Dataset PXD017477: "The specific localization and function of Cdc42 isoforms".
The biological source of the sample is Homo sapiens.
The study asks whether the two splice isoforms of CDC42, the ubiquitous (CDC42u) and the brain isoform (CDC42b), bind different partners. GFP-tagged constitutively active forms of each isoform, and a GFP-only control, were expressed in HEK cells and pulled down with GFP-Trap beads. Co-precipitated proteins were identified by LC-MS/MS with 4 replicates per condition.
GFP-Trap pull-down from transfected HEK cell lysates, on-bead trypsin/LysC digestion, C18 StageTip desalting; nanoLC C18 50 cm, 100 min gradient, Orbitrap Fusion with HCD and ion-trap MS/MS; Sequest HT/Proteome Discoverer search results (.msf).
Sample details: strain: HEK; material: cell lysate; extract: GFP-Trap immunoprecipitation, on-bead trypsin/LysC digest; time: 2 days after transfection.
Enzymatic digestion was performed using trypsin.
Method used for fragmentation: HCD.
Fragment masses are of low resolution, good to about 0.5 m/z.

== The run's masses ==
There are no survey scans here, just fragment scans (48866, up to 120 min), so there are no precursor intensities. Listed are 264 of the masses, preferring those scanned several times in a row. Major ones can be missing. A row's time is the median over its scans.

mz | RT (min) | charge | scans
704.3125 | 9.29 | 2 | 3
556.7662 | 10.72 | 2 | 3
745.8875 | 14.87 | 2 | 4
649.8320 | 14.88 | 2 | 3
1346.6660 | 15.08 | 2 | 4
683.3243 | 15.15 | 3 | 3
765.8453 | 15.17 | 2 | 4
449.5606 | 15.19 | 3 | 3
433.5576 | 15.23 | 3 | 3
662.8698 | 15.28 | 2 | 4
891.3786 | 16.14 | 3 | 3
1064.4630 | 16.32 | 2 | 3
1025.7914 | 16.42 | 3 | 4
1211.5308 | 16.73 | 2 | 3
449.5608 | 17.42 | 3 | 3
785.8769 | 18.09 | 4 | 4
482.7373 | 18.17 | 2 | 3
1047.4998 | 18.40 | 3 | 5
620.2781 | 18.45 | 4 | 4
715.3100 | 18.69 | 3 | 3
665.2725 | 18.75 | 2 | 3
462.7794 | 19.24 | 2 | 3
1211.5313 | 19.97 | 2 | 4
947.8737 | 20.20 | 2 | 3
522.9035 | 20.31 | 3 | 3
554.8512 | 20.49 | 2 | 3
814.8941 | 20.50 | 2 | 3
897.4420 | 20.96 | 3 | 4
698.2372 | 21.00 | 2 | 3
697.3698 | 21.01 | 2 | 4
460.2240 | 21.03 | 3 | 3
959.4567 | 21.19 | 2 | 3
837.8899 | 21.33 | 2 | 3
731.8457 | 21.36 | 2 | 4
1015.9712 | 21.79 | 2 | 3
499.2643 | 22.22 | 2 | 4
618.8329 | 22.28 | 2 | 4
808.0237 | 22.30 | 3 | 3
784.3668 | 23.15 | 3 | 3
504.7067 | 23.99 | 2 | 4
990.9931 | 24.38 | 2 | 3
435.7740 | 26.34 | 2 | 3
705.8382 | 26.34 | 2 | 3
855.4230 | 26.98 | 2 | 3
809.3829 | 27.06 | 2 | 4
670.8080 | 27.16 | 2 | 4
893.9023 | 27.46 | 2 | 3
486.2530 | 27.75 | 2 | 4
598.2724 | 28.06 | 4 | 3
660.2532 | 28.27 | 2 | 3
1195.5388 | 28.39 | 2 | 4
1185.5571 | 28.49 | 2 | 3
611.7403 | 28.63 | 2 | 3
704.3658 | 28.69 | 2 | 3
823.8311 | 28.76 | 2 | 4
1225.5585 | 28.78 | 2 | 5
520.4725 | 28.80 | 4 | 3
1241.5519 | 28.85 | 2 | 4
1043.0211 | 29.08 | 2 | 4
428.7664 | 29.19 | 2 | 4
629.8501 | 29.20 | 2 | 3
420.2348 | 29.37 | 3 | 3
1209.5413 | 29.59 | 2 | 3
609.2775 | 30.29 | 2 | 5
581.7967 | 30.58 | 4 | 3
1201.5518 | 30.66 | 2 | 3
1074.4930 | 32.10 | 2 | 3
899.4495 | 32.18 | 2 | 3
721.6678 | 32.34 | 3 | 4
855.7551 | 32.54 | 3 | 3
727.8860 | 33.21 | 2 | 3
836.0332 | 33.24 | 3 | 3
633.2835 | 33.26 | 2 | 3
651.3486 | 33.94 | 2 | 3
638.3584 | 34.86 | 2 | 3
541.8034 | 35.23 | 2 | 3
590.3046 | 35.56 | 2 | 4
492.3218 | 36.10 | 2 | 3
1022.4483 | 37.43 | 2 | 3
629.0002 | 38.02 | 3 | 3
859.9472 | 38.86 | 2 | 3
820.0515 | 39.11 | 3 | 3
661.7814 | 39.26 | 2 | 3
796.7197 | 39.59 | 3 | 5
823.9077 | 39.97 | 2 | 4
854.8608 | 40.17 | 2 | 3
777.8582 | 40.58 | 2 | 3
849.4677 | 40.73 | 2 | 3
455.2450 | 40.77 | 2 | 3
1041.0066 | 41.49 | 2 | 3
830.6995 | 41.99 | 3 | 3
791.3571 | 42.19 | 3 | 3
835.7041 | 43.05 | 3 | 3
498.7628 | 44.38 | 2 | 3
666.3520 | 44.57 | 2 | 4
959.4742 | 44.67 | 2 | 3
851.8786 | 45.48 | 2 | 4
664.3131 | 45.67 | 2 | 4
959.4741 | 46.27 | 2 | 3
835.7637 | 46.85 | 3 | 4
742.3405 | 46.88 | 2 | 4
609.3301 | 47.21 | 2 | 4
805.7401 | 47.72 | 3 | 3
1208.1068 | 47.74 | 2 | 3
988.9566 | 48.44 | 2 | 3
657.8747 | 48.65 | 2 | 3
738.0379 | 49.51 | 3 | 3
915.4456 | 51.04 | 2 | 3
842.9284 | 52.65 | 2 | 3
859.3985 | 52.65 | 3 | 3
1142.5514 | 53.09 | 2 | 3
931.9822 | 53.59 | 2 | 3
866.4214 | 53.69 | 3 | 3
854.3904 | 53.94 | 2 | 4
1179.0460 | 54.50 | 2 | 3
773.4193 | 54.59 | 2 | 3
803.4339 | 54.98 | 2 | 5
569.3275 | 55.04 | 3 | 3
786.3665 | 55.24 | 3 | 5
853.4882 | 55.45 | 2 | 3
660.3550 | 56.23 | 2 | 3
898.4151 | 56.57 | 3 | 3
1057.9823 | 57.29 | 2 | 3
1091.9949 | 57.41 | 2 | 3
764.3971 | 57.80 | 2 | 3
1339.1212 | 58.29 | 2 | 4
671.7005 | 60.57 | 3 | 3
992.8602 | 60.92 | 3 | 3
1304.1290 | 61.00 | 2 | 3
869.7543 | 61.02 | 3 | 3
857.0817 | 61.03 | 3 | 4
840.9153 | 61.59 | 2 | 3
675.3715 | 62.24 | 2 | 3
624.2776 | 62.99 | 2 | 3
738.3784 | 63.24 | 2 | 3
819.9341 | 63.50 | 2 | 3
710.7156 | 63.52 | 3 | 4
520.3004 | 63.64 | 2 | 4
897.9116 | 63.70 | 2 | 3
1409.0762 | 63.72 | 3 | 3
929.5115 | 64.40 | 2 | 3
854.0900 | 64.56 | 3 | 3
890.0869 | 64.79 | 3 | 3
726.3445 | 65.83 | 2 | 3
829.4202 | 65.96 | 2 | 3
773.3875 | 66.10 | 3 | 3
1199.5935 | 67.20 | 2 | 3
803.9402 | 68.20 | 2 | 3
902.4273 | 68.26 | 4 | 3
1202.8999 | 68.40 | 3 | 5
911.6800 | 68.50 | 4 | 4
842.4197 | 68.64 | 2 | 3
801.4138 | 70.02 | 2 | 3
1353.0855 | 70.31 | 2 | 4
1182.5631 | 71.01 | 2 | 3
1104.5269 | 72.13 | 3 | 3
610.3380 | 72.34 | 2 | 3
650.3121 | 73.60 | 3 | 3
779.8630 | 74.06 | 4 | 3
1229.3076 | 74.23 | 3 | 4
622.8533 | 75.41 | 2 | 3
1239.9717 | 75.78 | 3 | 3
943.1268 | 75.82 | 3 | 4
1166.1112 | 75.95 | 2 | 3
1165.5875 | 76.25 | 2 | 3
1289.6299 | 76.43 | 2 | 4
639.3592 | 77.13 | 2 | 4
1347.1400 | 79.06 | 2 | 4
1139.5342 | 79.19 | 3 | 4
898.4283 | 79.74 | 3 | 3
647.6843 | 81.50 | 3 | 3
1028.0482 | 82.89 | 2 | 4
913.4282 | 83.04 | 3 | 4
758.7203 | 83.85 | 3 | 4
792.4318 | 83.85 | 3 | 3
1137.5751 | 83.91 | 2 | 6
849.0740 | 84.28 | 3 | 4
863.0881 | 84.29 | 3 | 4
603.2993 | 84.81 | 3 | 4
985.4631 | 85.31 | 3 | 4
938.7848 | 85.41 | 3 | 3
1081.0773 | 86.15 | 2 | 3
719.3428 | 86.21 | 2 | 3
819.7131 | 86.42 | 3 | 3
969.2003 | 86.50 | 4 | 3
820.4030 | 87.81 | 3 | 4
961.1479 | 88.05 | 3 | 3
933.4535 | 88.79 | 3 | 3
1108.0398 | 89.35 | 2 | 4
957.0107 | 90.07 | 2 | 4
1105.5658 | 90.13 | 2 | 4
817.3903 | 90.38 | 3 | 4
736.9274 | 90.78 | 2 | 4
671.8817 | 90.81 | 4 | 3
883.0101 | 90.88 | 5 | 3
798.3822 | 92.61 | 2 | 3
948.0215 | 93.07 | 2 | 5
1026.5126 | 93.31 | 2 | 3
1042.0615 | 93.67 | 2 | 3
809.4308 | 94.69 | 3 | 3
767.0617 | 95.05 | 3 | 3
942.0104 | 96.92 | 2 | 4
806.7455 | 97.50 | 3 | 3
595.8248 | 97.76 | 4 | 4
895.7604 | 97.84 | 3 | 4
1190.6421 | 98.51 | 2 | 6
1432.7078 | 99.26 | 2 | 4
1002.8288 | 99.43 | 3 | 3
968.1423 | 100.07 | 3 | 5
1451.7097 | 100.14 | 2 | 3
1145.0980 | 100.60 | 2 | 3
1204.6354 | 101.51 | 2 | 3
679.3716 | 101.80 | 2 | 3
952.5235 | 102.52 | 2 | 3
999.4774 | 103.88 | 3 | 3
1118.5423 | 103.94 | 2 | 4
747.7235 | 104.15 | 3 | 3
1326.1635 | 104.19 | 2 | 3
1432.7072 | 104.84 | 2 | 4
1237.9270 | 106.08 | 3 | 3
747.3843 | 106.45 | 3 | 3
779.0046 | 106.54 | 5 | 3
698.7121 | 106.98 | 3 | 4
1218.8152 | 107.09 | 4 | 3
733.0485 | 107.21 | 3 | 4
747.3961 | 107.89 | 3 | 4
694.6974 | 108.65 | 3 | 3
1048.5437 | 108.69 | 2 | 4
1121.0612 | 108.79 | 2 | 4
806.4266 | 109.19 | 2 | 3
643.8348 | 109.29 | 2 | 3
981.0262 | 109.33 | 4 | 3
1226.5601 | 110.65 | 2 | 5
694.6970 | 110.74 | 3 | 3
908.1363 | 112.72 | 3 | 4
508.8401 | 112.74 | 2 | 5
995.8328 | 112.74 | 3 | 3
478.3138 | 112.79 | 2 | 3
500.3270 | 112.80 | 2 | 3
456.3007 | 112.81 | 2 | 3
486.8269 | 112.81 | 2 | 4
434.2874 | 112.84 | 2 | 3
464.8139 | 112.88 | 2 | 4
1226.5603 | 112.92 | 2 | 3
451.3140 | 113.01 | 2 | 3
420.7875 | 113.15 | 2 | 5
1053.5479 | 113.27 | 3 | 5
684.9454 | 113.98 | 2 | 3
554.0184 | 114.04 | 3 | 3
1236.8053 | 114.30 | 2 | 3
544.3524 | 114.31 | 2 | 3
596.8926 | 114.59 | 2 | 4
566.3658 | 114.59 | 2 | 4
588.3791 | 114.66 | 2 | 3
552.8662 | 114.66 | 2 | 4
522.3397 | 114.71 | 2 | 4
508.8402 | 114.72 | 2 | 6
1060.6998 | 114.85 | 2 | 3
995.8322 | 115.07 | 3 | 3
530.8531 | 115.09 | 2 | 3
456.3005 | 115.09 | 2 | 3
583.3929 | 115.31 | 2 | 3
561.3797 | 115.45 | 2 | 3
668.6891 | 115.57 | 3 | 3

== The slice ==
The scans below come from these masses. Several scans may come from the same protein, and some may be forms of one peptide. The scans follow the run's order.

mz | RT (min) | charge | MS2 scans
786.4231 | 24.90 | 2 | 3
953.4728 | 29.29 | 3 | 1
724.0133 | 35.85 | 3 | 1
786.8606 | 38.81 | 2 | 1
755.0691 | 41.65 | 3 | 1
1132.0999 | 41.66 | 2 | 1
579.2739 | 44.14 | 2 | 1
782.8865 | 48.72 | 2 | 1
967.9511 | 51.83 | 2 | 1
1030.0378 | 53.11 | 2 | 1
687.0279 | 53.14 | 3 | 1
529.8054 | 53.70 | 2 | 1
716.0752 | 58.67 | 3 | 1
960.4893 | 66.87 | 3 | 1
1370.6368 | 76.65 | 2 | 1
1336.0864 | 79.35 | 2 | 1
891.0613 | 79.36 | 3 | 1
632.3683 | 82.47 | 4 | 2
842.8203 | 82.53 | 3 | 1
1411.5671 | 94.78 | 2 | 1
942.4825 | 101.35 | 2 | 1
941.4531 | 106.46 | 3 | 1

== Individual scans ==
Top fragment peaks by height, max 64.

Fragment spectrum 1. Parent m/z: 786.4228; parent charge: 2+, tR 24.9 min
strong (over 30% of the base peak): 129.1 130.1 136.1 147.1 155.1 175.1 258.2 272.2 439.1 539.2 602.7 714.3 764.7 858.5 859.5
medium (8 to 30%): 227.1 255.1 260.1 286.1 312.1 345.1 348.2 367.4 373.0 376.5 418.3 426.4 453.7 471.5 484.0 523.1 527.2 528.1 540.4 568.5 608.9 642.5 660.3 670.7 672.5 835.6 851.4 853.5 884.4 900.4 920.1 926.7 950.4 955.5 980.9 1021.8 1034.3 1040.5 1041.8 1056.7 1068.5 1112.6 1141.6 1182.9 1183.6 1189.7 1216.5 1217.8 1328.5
Likeliest peptide: LIRSEDGEIVSTPR - 0.99
Ions assigned:
y1 +R 175.1
y2 +P 272.2
y6 672.5
y8 +GE 858.5
y11 +SED 1189.7
b2 +LI 227.1
b6 714.3
b8 +GE 900.4
b10 +IV 1112.6
y2-NH3 255.1
y9-H2O 955.5
y8 isotope 859.5

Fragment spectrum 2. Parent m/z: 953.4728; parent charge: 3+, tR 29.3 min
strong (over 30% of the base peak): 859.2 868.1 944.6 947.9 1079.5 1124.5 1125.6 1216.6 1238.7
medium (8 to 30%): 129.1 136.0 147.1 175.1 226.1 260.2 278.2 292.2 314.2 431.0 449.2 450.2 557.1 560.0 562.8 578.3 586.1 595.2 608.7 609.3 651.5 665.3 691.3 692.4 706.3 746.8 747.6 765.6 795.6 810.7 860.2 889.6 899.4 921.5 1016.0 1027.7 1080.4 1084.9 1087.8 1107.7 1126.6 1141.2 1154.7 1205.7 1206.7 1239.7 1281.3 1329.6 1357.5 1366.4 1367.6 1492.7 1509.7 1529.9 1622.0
Likeliest peptide: SSSFNTGRIEHLYKNPQAHIEGNMK - 0.99
Ions assigned:
y1 +K 147.1
y2 +M 278.2
y4 +GN 449.2
y5 +E 578.3
y6 +I 691.3
y8 +AH 899.4
y10 +PQ 1124.5
y10++ 562.8
y11 +N 1238.7
y13 +YK 1529.9
y13++ 765.6
b2 +SS 175.1
b10 1079.5
b11 +H 1216.6
b11++ 608.7
b12 +L 1329.6
b12++ 665.3
b13 +Y 1492.7
b13++ 746.8
b15++ +KN 868.1
b18++ +PQA 1016.0
b19++ +H 1084.9
b20++ +I 1141.2
b21++ +E 1205.7
y1-H2O 129.1
y2-H2O 260.2
b15-H2O++ 859.2
immonium Y 136.0
y4 isotope 450.2
b10 isotope 1080.4
y10 isotope 1125.6
y11 isotope 1239.7

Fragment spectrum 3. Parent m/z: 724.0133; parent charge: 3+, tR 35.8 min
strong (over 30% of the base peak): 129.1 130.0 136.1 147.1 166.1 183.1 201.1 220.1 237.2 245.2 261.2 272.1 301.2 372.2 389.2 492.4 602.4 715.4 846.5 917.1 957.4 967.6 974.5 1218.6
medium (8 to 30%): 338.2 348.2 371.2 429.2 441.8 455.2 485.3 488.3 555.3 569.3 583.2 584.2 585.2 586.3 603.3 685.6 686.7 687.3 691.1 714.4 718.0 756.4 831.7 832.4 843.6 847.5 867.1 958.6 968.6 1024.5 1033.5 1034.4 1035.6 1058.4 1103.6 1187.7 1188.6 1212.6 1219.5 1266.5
Likeliest peptide: VHTFVVDCSNREDIYSSAK - 0.90
Ions assigned:
y1 +K 147.1
y5 555.3
y15++ 843.6
y16++ +F 917.1
y17++ +T 967.6
y18+++ +H 691.1
b2 +VH 237.2
b3 +T 338.2
b4 +F 485.3
b5 +V 584.2
y1-H2O 129.1
precursor-H2O+++ 718.0
immonium Y 136.1

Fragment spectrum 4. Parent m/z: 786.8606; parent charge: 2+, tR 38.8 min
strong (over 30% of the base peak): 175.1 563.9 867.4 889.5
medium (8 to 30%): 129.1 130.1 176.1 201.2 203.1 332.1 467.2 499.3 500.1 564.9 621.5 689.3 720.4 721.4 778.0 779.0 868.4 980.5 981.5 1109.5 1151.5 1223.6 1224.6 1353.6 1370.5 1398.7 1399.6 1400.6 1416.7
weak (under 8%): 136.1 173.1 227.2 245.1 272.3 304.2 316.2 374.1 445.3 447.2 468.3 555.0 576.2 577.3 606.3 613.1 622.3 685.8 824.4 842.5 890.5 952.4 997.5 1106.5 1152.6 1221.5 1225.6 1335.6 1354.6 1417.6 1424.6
Likeliest peptide: MAEDELFNRYER - 0.99
Ions assigned:
y3 +YER 467.2
y7 997.5
y7++ 499.3
y8++ +E 563.9
y9++ +D 621.5
y10++ +E 685.8
b2 +MA 203.1
b3 +E 332.1
b4 +D 447.2
b5 +E 576.2
b6 +L 689.3
b9 +FNR 1106.5
b11 +YE 1398.7
y4-NH3 606.3
y5-NH3 720.4
y6-NH3 867.4
y7-NH3 980.5
y8-NH3 1109.5
y9-H2O 1223.6
y9-NH3 1224.6
y10-NH3 1353.6
y11-NH3 1424.6
y1 or a2 175.1
y10 or a11 1370.5
precursor-H2O++ 778.0
immonium Y 136.1
y6-NH3 isotope 868.4
y7-NH3 isotope 981.5
y9-NH3 isotope 1225.6
y10-NH3 isotope 1354.6
b11 isotope 1399.6

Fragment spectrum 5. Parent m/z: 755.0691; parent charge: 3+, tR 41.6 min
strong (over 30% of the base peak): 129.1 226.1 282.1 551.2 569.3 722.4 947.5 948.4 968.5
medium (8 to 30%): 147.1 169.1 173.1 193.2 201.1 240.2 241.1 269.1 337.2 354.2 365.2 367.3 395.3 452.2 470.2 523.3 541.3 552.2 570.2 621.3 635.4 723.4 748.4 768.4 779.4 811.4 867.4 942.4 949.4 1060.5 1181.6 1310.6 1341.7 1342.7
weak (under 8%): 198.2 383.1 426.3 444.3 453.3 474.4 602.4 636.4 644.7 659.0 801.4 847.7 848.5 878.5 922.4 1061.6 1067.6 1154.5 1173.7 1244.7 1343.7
Likeliest peptide: HMNSVPQKPALIPQPTFTEK - 0.99
Ions assigned:
y1 +K 147.1
y6 722.4
y8 +PQ 947.5
y8++ 474.4
y9 +I 1060.5
y10 +L 1173.7
y11 +A 1244.7
y12 +P 1341.7
y15++ +PQK 848.5
b2 +HM 269.1
b3 +N 383.1
b4 +S 470.2
b5 +V 569.3
b8 +PQK 922.4
b11++ +PAL 602.4
b12++ +I 659.0
y1-H2O 129.1
b3-H2O 365.2
b4-H2O 452.2
b5-H2O 551.2
a2 241.1
b15-NH3++ or b15-H2O++ 811.4
b5 isotope 570.2
y6 isotope 723.4
y8 isotope 948.4
y9 isotope 1061.6
y12 isotope 1342.7

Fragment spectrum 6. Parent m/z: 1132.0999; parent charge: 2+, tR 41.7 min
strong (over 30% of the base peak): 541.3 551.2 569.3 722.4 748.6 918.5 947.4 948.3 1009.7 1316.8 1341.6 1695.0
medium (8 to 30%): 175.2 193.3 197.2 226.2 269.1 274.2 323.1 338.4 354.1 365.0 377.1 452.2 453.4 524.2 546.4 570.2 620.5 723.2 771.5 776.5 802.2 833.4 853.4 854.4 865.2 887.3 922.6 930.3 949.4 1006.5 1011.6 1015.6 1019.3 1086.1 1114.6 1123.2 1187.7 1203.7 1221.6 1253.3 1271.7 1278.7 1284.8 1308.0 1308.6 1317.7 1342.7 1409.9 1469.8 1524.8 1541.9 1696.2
The same neutral mass as scan 5, at another charge and at about the same time. Shared peaks include scan 5's b2, b5, b8, y6, y8 and y12.
Likeliest peptide: HMNSVPQKPALIPQPTFTEK - 0.99
Ions assigned:
y3 +TEK 377.1
y4 +F 524.2
y6 +PT 722.4
y8 +PQ 947.4
y12 1341.6
y13 +K 1469.8
y15 +PQ 1695.0
b2 +HM 269.1
b5 +NSV 569.3
b8 +PQK 922.6
b11 +PAL 1203.7
b12 +I 1316.8
b14 +PQ 1541.9
b14++ 771.5
y7-NH3 833.4
b4-H2O 452.2
b5-H2O 551.2
b14-NH3 1524.8
a5 541.3
precursor-H2O++ 1123.2
b5 isotope 570.2
y6 isotope 723.2
y8 isotope 948.3
b12 isotope 1317.7
y12 isotope 1342.7
y15 isotope 1696.2

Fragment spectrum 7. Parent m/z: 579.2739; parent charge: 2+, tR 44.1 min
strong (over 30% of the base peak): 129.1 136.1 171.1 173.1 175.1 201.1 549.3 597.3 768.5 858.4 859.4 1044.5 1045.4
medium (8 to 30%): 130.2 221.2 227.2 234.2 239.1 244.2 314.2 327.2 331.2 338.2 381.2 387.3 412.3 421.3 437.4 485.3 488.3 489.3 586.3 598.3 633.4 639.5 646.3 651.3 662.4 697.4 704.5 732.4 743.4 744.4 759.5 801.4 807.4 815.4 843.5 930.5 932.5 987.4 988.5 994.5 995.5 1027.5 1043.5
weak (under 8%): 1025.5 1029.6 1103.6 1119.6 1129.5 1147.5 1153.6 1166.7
Likeliest peptide: IGEGGFGCVYR - 0.90
Ions assigned:
y1 +R 175.1
y2 +Y 338.2
y3 +V 437.4
y5 +GC 597.3
y6 +F 744.4
y7 +G 801.4
y8 +G 858.4
y9 +E 987.4
y10 +G 1044.5
b2 +IG 171.1
y10-NH3 1027.5
immonium Y 136.1
y5 isotope 598.3
y10 isotope 1045.4

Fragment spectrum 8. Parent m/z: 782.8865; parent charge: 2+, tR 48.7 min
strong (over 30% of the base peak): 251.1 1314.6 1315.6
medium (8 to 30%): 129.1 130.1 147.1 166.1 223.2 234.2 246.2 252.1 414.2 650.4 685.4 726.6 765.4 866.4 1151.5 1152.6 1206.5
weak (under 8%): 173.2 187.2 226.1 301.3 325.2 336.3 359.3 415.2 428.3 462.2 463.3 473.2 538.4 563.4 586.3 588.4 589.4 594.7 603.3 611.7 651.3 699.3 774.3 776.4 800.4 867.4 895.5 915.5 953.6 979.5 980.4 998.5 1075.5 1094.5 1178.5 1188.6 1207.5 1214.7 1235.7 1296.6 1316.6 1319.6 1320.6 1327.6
Likeliest peptide: LHYGDLTDSTCLVK - 0.90
Ions assigned:
y1 +K 147.1
y2 +V 246.2
y3 +L 359.3
y4 +C 462.2
y5 +T 563.4
y6 +S 650.4
y7 +D 765.4
y8 +T 866.4
y9 +L 979.5
y10 +D 1094.5
y11 +G 1151.5
y12 +Y 1314.6
y13++ +H 726.6
b2 +LH 251.1
b3 +Y 414.2
b5 +GD 586.3
b6 +L 699.3
b7 +T 800.4
b8 +D 915.5
b11 +STC 1206.5
b12 +L 1319.6
y1-H2O 129.1
y12-H2O 1296.6
b11-H2O 1188.6
a2 223.2
a10 1075.5
a11 1178.5
b3 isotope 415.2
y6 isotope 651.3
y8 isotope 867.4
y9 isotope 980.4
y11 isotope 1152.6
b11 isotope 1207.5
y12 isotope 1315.6

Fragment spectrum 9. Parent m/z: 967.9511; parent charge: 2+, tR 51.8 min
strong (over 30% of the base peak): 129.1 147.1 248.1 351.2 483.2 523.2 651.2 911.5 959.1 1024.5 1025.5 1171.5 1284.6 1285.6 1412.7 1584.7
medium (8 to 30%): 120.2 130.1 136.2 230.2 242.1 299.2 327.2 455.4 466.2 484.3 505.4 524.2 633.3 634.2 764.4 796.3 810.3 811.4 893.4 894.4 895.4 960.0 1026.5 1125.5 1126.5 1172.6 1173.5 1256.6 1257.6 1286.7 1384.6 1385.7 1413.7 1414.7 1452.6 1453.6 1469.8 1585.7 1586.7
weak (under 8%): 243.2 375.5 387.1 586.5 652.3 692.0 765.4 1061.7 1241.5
Likeliest peptide: YYRPTEVDFLQGDCTK - 0.90
Ions assigned:
y1 +K 147.1
y2 +T 248.1
y3 +C 351.2
y5 +GD 523.2
y6 +Q 651.2
y7 +L 764.4
y8 +F 911.5
y9 +D 1026.5
y10 +V 1125.5
y13 +PTE 1452.6
b2 +YY 327.2
b3 +R 483.2
b6 +PTE 810.3
b8 +VD 1024.5
b9 +F 1171.5
b9++ 586.5
b10 +L 1284.6
b11 +Q 1412.7
b13 +GD 1584.7
y1-H2O 129.1
y2-H2O 230.2
y6-H2O 633.3
y6-NH3 634.2
y8-H2O 893.4
y8-NH3 894.4
a2 299.2
a10 1256.6
a11 1384.6
y4 or b3-NH3 466.2
precursor-H2O++ 959.1
immonium F 120.2
b3 isotope 484.3
y5 isotope 524.2
y6 isotope 652.3
y7 isotope 765.4
b6 isotope 811.4
y8-NH3 isotope 895.4
b8 isotope 1025.5
y10 isotope 1126.5
b9 isotope 1172.6
b10 isotope 1285.6
b11 isotope 1413.7
y13 isotope 1453.6
b13 isotope 1585.7

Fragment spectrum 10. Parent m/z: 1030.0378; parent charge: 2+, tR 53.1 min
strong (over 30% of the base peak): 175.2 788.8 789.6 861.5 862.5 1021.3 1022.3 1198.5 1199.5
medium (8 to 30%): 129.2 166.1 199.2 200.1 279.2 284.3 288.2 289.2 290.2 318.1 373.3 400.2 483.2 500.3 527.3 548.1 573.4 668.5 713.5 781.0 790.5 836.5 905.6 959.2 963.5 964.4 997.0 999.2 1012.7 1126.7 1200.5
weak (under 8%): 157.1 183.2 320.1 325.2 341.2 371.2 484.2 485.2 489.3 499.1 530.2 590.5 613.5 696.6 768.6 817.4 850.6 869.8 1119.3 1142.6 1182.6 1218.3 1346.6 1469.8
Likeliest peptide: RGSLLWNQQDGTLSLSQR - 0.90
Ions assigned:
y1 +R 175.2
y5 590.5
y8 +GTL 861.5
y12 1346.6
b5 527.3
b6 +W 713.5
b10 1198.5
b13 +GTL 1469.8
y1-H2O 157.1
y3-NH3 373.3
y5-NH3 573.4
b3-NH3 284.3
a1 129.2
precursor-H2O++ 1021.3
y8 isotope 862.5
b10 isotope 1199.5

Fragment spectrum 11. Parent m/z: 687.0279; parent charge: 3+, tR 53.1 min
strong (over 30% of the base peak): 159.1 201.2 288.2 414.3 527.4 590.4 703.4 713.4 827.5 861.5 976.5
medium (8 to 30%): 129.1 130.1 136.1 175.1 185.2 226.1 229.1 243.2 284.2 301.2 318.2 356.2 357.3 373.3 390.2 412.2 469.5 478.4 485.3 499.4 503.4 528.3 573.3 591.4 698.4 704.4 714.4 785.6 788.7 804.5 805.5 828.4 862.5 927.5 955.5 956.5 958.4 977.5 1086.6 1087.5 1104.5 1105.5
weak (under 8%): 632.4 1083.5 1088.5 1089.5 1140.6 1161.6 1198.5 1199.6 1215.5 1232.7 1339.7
Same neutral mass as scan 10, at another charge and at about the same time. Shared peaks include scan 10's b5, b6, b10, y1, y5 and y8.
Likeliest peptide: RGSLLWNQQDGTLSLSQR - 0.99
Ions assigned:
y1 +R 175.1
y3 +SQ 390.2
y4 +L 503.4
y5 +S 590.4
y6 +L 703.4
y7 +T 804.5
y8 +G 861.5
y9 +D 976.5
y10 +Q 1104.5
y11 +Q 1232.7
b3 +RGS 301.2
b4 +L 414.3
b5 +L 527.4
b6 +W 713.4
b7 +N 827.5
b8 +Q 955.5
b8++ 478.4
b9 +Q 1083.5
b10 +D 1198.5
y3-NH3 373.3
y4-H2O 485.3
y5-NH3 573.3
y10-H2O 1086.6
y11-NH3 1215.5
b3-NH3 284.2
b12-NH3 1339.7
a1 129.1
a5 499.4
a8 927.5
immonium W 159.1
b5 isotope 528.3
y5 isotope 591.4
y6 isotope 704.4
b6 isotope 714.4
b7 isotope 828.4
y8 isotope 862.5
b8 isotope 956.5
y9 isotope 977.5
y10 isotope 1105.5
b10 isotope 1199.6

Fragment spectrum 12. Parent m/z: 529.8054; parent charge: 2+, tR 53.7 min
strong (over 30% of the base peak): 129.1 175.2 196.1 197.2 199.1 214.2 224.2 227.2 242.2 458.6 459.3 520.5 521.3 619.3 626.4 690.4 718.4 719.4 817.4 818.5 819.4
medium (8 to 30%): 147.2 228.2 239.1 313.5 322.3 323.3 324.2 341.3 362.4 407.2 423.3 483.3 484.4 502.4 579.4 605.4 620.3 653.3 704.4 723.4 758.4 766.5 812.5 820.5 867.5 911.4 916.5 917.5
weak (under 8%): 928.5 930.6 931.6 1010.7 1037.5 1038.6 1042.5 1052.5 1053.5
Likeliest peptide: QLVVVLCER - 0.90
Ions assigned:
y1 +R 175.2
y3 +CE 407.2
y5 +VL 619.3
y6 +V 718.4
y7 +V 817.4
y8 +L 930.6
b2 +QL 242.2
b3 +V 341.3
b2-H2O 224.2
b3-H2O 323.3
b3-NH3 324.2
b4-NH3 423.3
b8-NH3 867.5
a2 214.2
y5 isotope 620.3
y6 isotope 719.4
y7 isotope 818.5
y8 isotope 931.6

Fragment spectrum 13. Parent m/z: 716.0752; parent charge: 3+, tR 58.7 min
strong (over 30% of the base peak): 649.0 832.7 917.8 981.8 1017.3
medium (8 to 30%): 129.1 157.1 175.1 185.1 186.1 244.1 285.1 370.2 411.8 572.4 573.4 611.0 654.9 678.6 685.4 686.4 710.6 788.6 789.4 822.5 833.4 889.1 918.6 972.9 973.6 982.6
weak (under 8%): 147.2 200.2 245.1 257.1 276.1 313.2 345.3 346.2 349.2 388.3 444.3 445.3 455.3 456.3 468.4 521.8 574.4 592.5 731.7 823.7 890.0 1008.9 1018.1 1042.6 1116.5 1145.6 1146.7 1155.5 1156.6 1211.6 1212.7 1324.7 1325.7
Likeliest peptide: LAQGISQLDRELHLQVVAR - 0.99
Ions assigned:
y1 +R 175.1
y3 +VA 345.3
y4 +V 444.3
y5 +Q 572.4
y6 +L 685.4
y7 +H 822.5
y7++ 411.8
y8++ +L 468.4
y10++ +RE 611.0
y14++ 832.7
y15++ +I 889.1
y16++ +G 917.8
y17++ +Q 981.8
y18++ +A 1017.3
y18+++ 678.6
b2 +LA 185.1
b3 +Q 313.2
b4 +G 370.2
b11 1211.6
b12 +L 1324.7
a3 285.1
y17-H2O+++ or y17-NH3+++ 649.0
y6 isotope 686.4
b11 isotope 1212.7
b12 isotope 1325.7

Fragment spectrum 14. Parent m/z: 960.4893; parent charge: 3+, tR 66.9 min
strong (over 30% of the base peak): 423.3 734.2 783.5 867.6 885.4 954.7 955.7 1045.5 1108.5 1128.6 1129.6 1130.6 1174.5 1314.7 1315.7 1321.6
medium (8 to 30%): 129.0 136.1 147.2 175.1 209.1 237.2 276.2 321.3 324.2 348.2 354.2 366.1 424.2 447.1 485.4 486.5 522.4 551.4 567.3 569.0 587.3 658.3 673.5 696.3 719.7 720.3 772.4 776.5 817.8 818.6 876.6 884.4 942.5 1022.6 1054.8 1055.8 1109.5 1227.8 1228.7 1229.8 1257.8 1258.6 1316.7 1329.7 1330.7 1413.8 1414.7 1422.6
Likeliest peptide: NNHGHIVTVASAAGHVSVPFLLAYCSSK - 0.90
Ions assigned:
y1 +K 147.2
y3 +SS 321.3
y4 +C 424.2
y5 +Y 587.3
y6 +A 658.3
y8 +LL 884.4
y10 +PF 1128.6
y11 +V 1227.8
y12 +S 1314.7
y13 +V 1413.8
y21++ 1054.8
y25++ 1257.8
b3 +NNH 366.1
b4 +G 423.3
b6 +HI 673.5
b7 +V 772.4
b10++ +TVA 522.4
b14 1329.7
b15++ +H 734.2
b16++ +V 783.5
b18++ +SV 876.6
b24++ 1228.7
y1-H2O 129.0
b3-H2O 348.2
b18-H2O++ 867.6
immonium Y 136.1
y10 isotope 1129.6
y12 isotope 1315.7
b14 isotope 1330.7
y13 isotope 1414.7

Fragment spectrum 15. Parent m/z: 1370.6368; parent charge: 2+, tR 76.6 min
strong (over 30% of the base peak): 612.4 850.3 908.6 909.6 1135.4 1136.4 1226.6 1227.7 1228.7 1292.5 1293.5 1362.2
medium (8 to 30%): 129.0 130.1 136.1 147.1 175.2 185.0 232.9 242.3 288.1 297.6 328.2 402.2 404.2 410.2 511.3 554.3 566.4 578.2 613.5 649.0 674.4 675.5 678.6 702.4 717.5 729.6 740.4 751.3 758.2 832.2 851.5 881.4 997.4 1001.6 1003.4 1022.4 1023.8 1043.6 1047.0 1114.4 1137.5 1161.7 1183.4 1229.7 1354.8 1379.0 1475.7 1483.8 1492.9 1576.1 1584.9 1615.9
Likeliest peptide: EMDYETEVEMEKGFNPAQPLNIR - 0.99
Ions assigned:
y1 +R 175.2
y2 +I 288.1
y3 +N 402.2
y5 +PL 612.4
y6 +Q 740.4
y8 +PA 908.6
y9 +N 1022.4
y11 +GF 1226.6
y12 +K 1354.8
y13 +E 1483.8
y20++ 1183.4
b8 997.4
b6-H2O 751.3
a2 232.9
a4 511.3
immonium Y 136.1
y5 isotope 613.5
y8 isotope 909.6
y11 isotope 1227.7

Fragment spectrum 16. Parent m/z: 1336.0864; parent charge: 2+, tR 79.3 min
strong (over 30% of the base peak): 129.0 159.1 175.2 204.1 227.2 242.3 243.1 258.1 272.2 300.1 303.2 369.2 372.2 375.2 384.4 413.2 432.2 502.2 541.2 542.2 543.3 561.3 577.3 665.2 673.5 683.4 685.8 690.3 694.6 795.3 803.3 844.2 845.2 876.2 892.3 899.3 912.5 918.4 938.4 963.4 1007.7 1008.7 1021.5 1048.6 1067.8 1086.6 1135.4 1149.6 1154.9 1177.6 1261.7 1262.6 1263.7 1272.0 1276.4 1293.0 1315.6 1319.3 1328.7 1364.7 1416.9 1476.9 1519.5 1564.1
Likeliest peptide: MNESDIWFEEKLQEVECEEQR - 0.90
Ions assigned:
y1 +R 175.2
y2 +Q 303.2
y3 +E 432.2
y4 +E 561.3
y7 +VEC 892.3
y8 +E 1021.5
y9 +Q 1149.6
y10 +L 1262.6
b3 +MNE 375.2
b5 +SD 577.3
b6 +I 690.3
immonium W 159.1

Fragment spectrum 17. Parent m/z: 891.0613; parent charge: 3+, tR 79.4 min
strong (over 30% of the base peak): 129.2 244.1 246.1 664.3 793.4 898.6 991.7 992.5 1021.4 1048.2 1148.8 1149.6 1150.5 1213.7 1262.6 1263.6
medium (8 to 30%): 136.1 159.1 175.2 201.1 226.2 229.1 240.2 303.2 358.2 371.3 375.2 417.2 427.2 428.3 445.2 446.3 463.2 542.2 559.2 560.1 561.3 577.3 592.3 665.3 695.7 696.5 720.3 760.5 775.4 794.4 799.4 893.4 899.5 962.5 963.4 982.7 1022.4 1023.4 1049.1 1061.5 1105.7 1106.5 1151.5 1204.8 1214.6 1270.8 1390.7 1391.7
Same neutral mass as scan 16, in a different charge state and at about the same time. Shared peaks include that scan's b3, b5, y1, y2, y4, y8, y9 and y10.
Likeliest peptide: MNESDIWFEEKLQEVECEEQR - 0.90
Ions assigned:
y1 +R 175.2
y2 +Q 303.2
y4 +EE 561.3
y5 +C 664.3
y6 +E 793.4
y8 +EV 1021.4
y9 +Q 1149.6
y10 +L 1262.6
y11 +K 1390.7
y12++ +E 760.5
y14++ +FE 898.6
y15++ +W 991.7
y16++ +I 1048.2
y17++ +D 1105.7
y18++ +S 1148.8
y19++ +E 1213.7
y20++ +N 1270.8
b2 +MN 246.1
b3 +E 375.2
b5 +SD 577.3
y6-H2O 775.4
y15-H2O++ 982.7
y19-H2O++ 1204.8
b2-NH3 229.1
b3-NH3 358.2
b4-NH3 445.2
b5-H2O 559.2
immonium W 159.1
y5 isotope 665.3
y6 isotope 794.4
y8 isotope 1022.4
y9 isotope 1150.5
y10 isotope 1263.6

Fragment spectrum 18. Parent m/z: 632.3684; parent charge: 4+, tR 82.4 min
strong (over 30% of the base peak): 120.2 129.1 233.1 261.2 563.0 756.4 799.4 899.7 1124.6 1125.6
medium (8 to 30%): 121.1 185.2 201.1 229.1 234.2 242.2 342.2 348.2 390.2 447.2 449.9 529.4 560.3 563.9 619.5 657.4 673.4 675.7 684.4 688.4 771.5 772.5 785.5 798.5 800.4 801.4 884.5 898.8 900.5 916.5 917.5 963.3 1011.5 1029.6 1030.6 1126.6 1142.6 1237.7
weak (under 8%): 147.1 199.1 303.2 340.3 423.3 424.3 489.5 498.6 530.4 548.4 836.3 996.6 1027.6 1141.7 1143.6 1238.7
Likeliest peptide: FLEVIKPFCVILPEIQKPERK - 0.90
Ions assigned:
y1 +K 147.1
y2 +R 303.2
y4 +PE 529.4
y5 +K 657.4
y6 +Q 785.5
y7++ +I 449.9
y8 +E 1027.6
y9 +P 1124.6
y9++ 563.0
y10 +L 1237.7
y10++ 619.5
y16++ 963.3
y19+++ +EVI 756.4
b2 +FL 261.2
b3 +E 390.2
b4 +V 489.5
y1-H2O 129.1
a2 233.1
immonium F 120.2
y4 isotope 530.4
y9 isotope 1125.6
y10 isotope 1238.7

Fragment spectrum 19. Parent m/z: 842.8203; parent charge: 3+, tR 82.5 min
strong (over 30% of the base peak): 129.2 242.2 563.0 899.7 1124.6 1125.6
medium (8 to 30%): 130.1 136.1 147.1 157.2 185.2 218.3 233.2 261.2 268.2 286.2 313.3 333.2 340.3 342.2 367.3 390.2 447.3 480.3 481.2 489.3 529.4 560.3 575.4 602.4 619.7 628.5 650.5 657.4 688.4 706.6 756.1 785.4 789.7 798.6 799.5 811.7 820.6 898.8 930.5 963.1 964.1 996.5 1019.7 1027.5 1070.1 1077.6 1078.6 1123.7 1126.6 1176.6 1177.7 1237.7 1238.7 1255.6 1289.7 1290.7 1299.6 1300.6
The same neutral mass as scan 18, at another charge and at about the same time. Recurring here: that scan's y5, y6, y8, y9, y9++, y10, y10++ and y16++.
Likeliest peptide: FLEVIKPFCVILPEIQKPERK - 0.90
Ions assigned:
y1 +K 147.1
y4 +PER 529.4
y5 +K 657.4
y6 +Q 785.4
y8 +EI 1027.5
y9 +P 1124.6
y9++ 563.0
y10 +L 1237.7
y10++ 619.7
y16++ 963.1
y17++ +I 1019.7
b2 +FL 261.2
b3 +E 390.2
b4 +V 489.3
b5 +I 602.4
b9 1077.6
b10 +V 1176.6
b11 +I 1289.7
y1-H2O 129.2
y2-NH3 286.2
a2 233.2
b9 isotope 1078.6
y9 isotope 1125.6
b10 isotope 1177.7
y10 isotope 1238.7
b11 isotope 1290.7

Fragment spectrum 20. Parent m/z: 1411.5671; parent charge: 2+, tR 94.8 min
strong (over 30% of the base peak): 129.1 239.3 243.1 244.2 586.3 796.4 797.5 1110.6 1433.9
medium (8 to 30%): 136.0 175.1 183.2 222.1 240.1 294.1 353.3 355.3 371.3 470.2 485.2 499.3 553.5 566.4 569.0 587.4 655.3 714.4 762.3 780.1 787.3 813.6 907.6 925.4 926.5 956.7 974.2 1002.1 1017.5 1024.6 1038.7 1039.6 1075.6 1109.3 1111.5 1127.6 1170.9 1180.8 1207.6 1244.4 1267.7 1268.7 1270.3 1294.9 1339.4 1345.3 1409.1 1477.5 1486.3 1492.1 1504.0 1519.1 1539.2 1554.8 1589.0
Likeliest peptide: no reliable match

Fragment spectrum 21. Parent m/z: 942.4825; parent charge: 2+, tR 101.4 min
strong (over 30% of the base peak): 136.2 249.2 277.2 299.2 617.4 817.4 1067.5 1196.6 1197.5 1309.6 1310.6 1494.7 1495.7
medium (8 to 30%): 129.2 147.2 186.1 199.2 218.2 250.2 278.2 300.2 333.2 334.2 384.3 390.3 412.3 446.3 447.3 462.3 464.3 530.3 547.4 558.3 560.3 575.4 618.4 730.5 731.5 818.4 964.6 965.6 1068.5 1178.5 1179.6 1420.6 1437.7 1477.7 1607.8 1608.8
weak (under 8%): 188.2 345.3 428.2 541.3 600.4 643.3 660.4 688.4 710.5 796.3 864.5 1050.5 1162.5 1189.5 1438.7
Likeliest peptide: IYLGQLECFSLGNLDAK - 0.90
Ions assigned:
y1 +K 147.2
y2 +A 218.2
y3 +D 333.2
y4 +L 446.3
y5 +N 560.3
y6 +G 617.4
y7 +L 730.5
y9 +FS 964.6
y10 +C 1067.5
y11 +E 1196.6
y12 +L 1309.6
y13 +Q 1437.7
y14 +G 1494.7
y15 +L 1607.8
b2 +IY 277.2
b3 +L 390.3
b4 +G 447.3
b5 +Q 575.4
b6 +L 688.4
y1-H2O 129.2
y4-H2O 428.2
y6-NH3 600.4
y11-H2O 1178.5
y13-H2O++ 710.5
y14-NH3 1477.7
b5-NH3 558.3
a2 249.2
a5 547.4
a6 660.4
y8 or b7 817.4
b13-H2O or y13-NH3 1420.6
immonium Y 136.2
y6 isotope 618.4
y7 isotope 731.5
y9 isotope 965.6
y10 isotope 1068.5
y11 isotope 1197.5
y12 isotope 1310.6
y14 isotope 1495.7
y15 isotope 1608.8

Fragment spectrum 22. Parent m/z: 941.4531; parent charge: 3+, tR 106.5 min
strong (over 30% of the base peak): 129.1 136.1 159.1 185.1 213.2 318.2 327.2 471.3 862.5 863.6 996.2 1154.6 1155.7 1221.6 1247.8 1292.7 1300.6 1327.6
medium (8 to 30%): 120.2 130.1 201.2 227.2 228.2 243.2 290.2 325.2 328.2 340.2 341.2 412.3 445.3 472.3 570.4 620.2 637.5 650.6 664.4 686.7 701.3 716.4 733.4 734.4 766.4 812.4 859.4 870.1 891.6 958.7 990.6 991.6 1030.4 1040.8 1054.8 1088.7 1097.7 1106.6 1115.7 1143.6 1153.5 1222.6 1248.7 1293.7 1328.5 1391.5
Likeliest peptide: MWSYKEQMCLMVADMLEYVPVKK - 0.90
Ions assigned:
y4 471.3
y5 +V 570.4
y6 +Y 733.4
y7 +E 862.5
y9 +ML 1106.6
y10 +D 1221.6
y11 +A 1292.7
y15++ 870.1
b2 +MW 318.2
b10 1300.6
y1-H2O 129.1
y9-H2O 1088.7
y17-H2O++ 990.6
a2 290.2
b11++ or y6-NH3 716.4
immonium Y 136.1
immonium W 159.1
y4 isotope 472.3
y10 isotope 1222.6
y11 isotope 1293.7

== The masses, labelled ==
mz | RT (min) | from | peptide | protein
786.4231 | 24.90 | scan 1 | LIRSEDGEIVSTPR | NUP160
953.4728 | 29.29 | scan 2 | SSSFNTGRIEHLYKNPQAHIEGNMK | GMDS
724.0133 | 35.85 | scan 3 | VHTFVVDCSNREDIYSSAK | HSD17B11
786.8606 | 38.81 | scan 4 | MAEDELFNRYER | NUP107
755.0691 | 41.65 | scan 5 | HMNSVPQKPALIPQPTFTEK | NUP107
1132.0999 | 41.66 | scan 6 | HMNSVPQKPALIPQPTFTEK | NUP107
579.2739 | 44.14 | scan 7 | IGEGGFGCVYR | IRAK1
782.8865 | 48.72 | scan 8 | LHYGDLTDSTCLVK | GMDS
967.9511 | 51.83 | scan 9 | YYRPTEVDFLQGDCTK | GMDS
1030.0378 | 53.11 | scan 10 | RGSLLWNQQDGTLSLSQR | EMC10
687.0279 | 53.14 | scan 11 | RGSLLWNQQDGTLSLSQR | EMC10
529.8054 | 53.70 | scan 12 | QLVVVLCER | NUP160
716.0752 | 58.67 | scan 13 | LAQGISQLDRELHLQVVAR | COG5
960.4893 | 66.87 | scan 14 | NNHGHIVTVASAAGHVSVPFLLAYCSSK | HSD17B11
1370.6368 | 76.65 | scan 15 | EMDYETEVEMEKGFNPAQPLNIR | NUP160
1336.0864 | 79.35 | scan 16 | MNESDIWFEEKLQEVECEEQR | SNX1
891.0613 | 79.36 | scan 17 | MNESDIWFEEKLQEVECEEQR | SNX1
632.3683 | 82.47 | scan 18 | FLEVIKPFCVILPEIQKPERK | SEC61A1
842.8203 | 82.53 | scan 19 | FLEVIKPFCVILPEIQKPERK | SEC61A1
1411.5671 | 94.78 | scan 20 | unassigned | -
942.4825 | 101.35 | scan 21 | IYLGQLECFSLGNLDAK | GMDS
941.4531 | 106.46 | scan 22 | MWSYKEQMCLMVADMLEYVPVKK | NUP160

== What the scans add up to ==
- Scans 1, 12, 15 and 22: 4 peptides of Nuclear pore complex protein Nup160 (NUP160, Q12769). These scans cover residues 310-332, 678-700, 946-959 and 1036-1044 of its 1436 residues.
- Scans 2, 8, 9 and 21: 4 peptides of GDP-mannose 4,6 dehydratase (GMDS, O60547). These scans cover residues 57-95, 230-246 and 323-338 of its 372 residues.
- Scans 3 and 14: 2 peptides of Estradiol 17-beta-dehydrogenase 11 (HSD17B11, Q8NBQ5). These scans cover residues 87-105 and 162-189 of its 300 residues.
- Scans 4, 5 and 6: 2 peptides of Nuclear pore complex protein Nup107 (NUP107, P57740). These scans cover residues 414-425 and 766-785 of its 925 residues.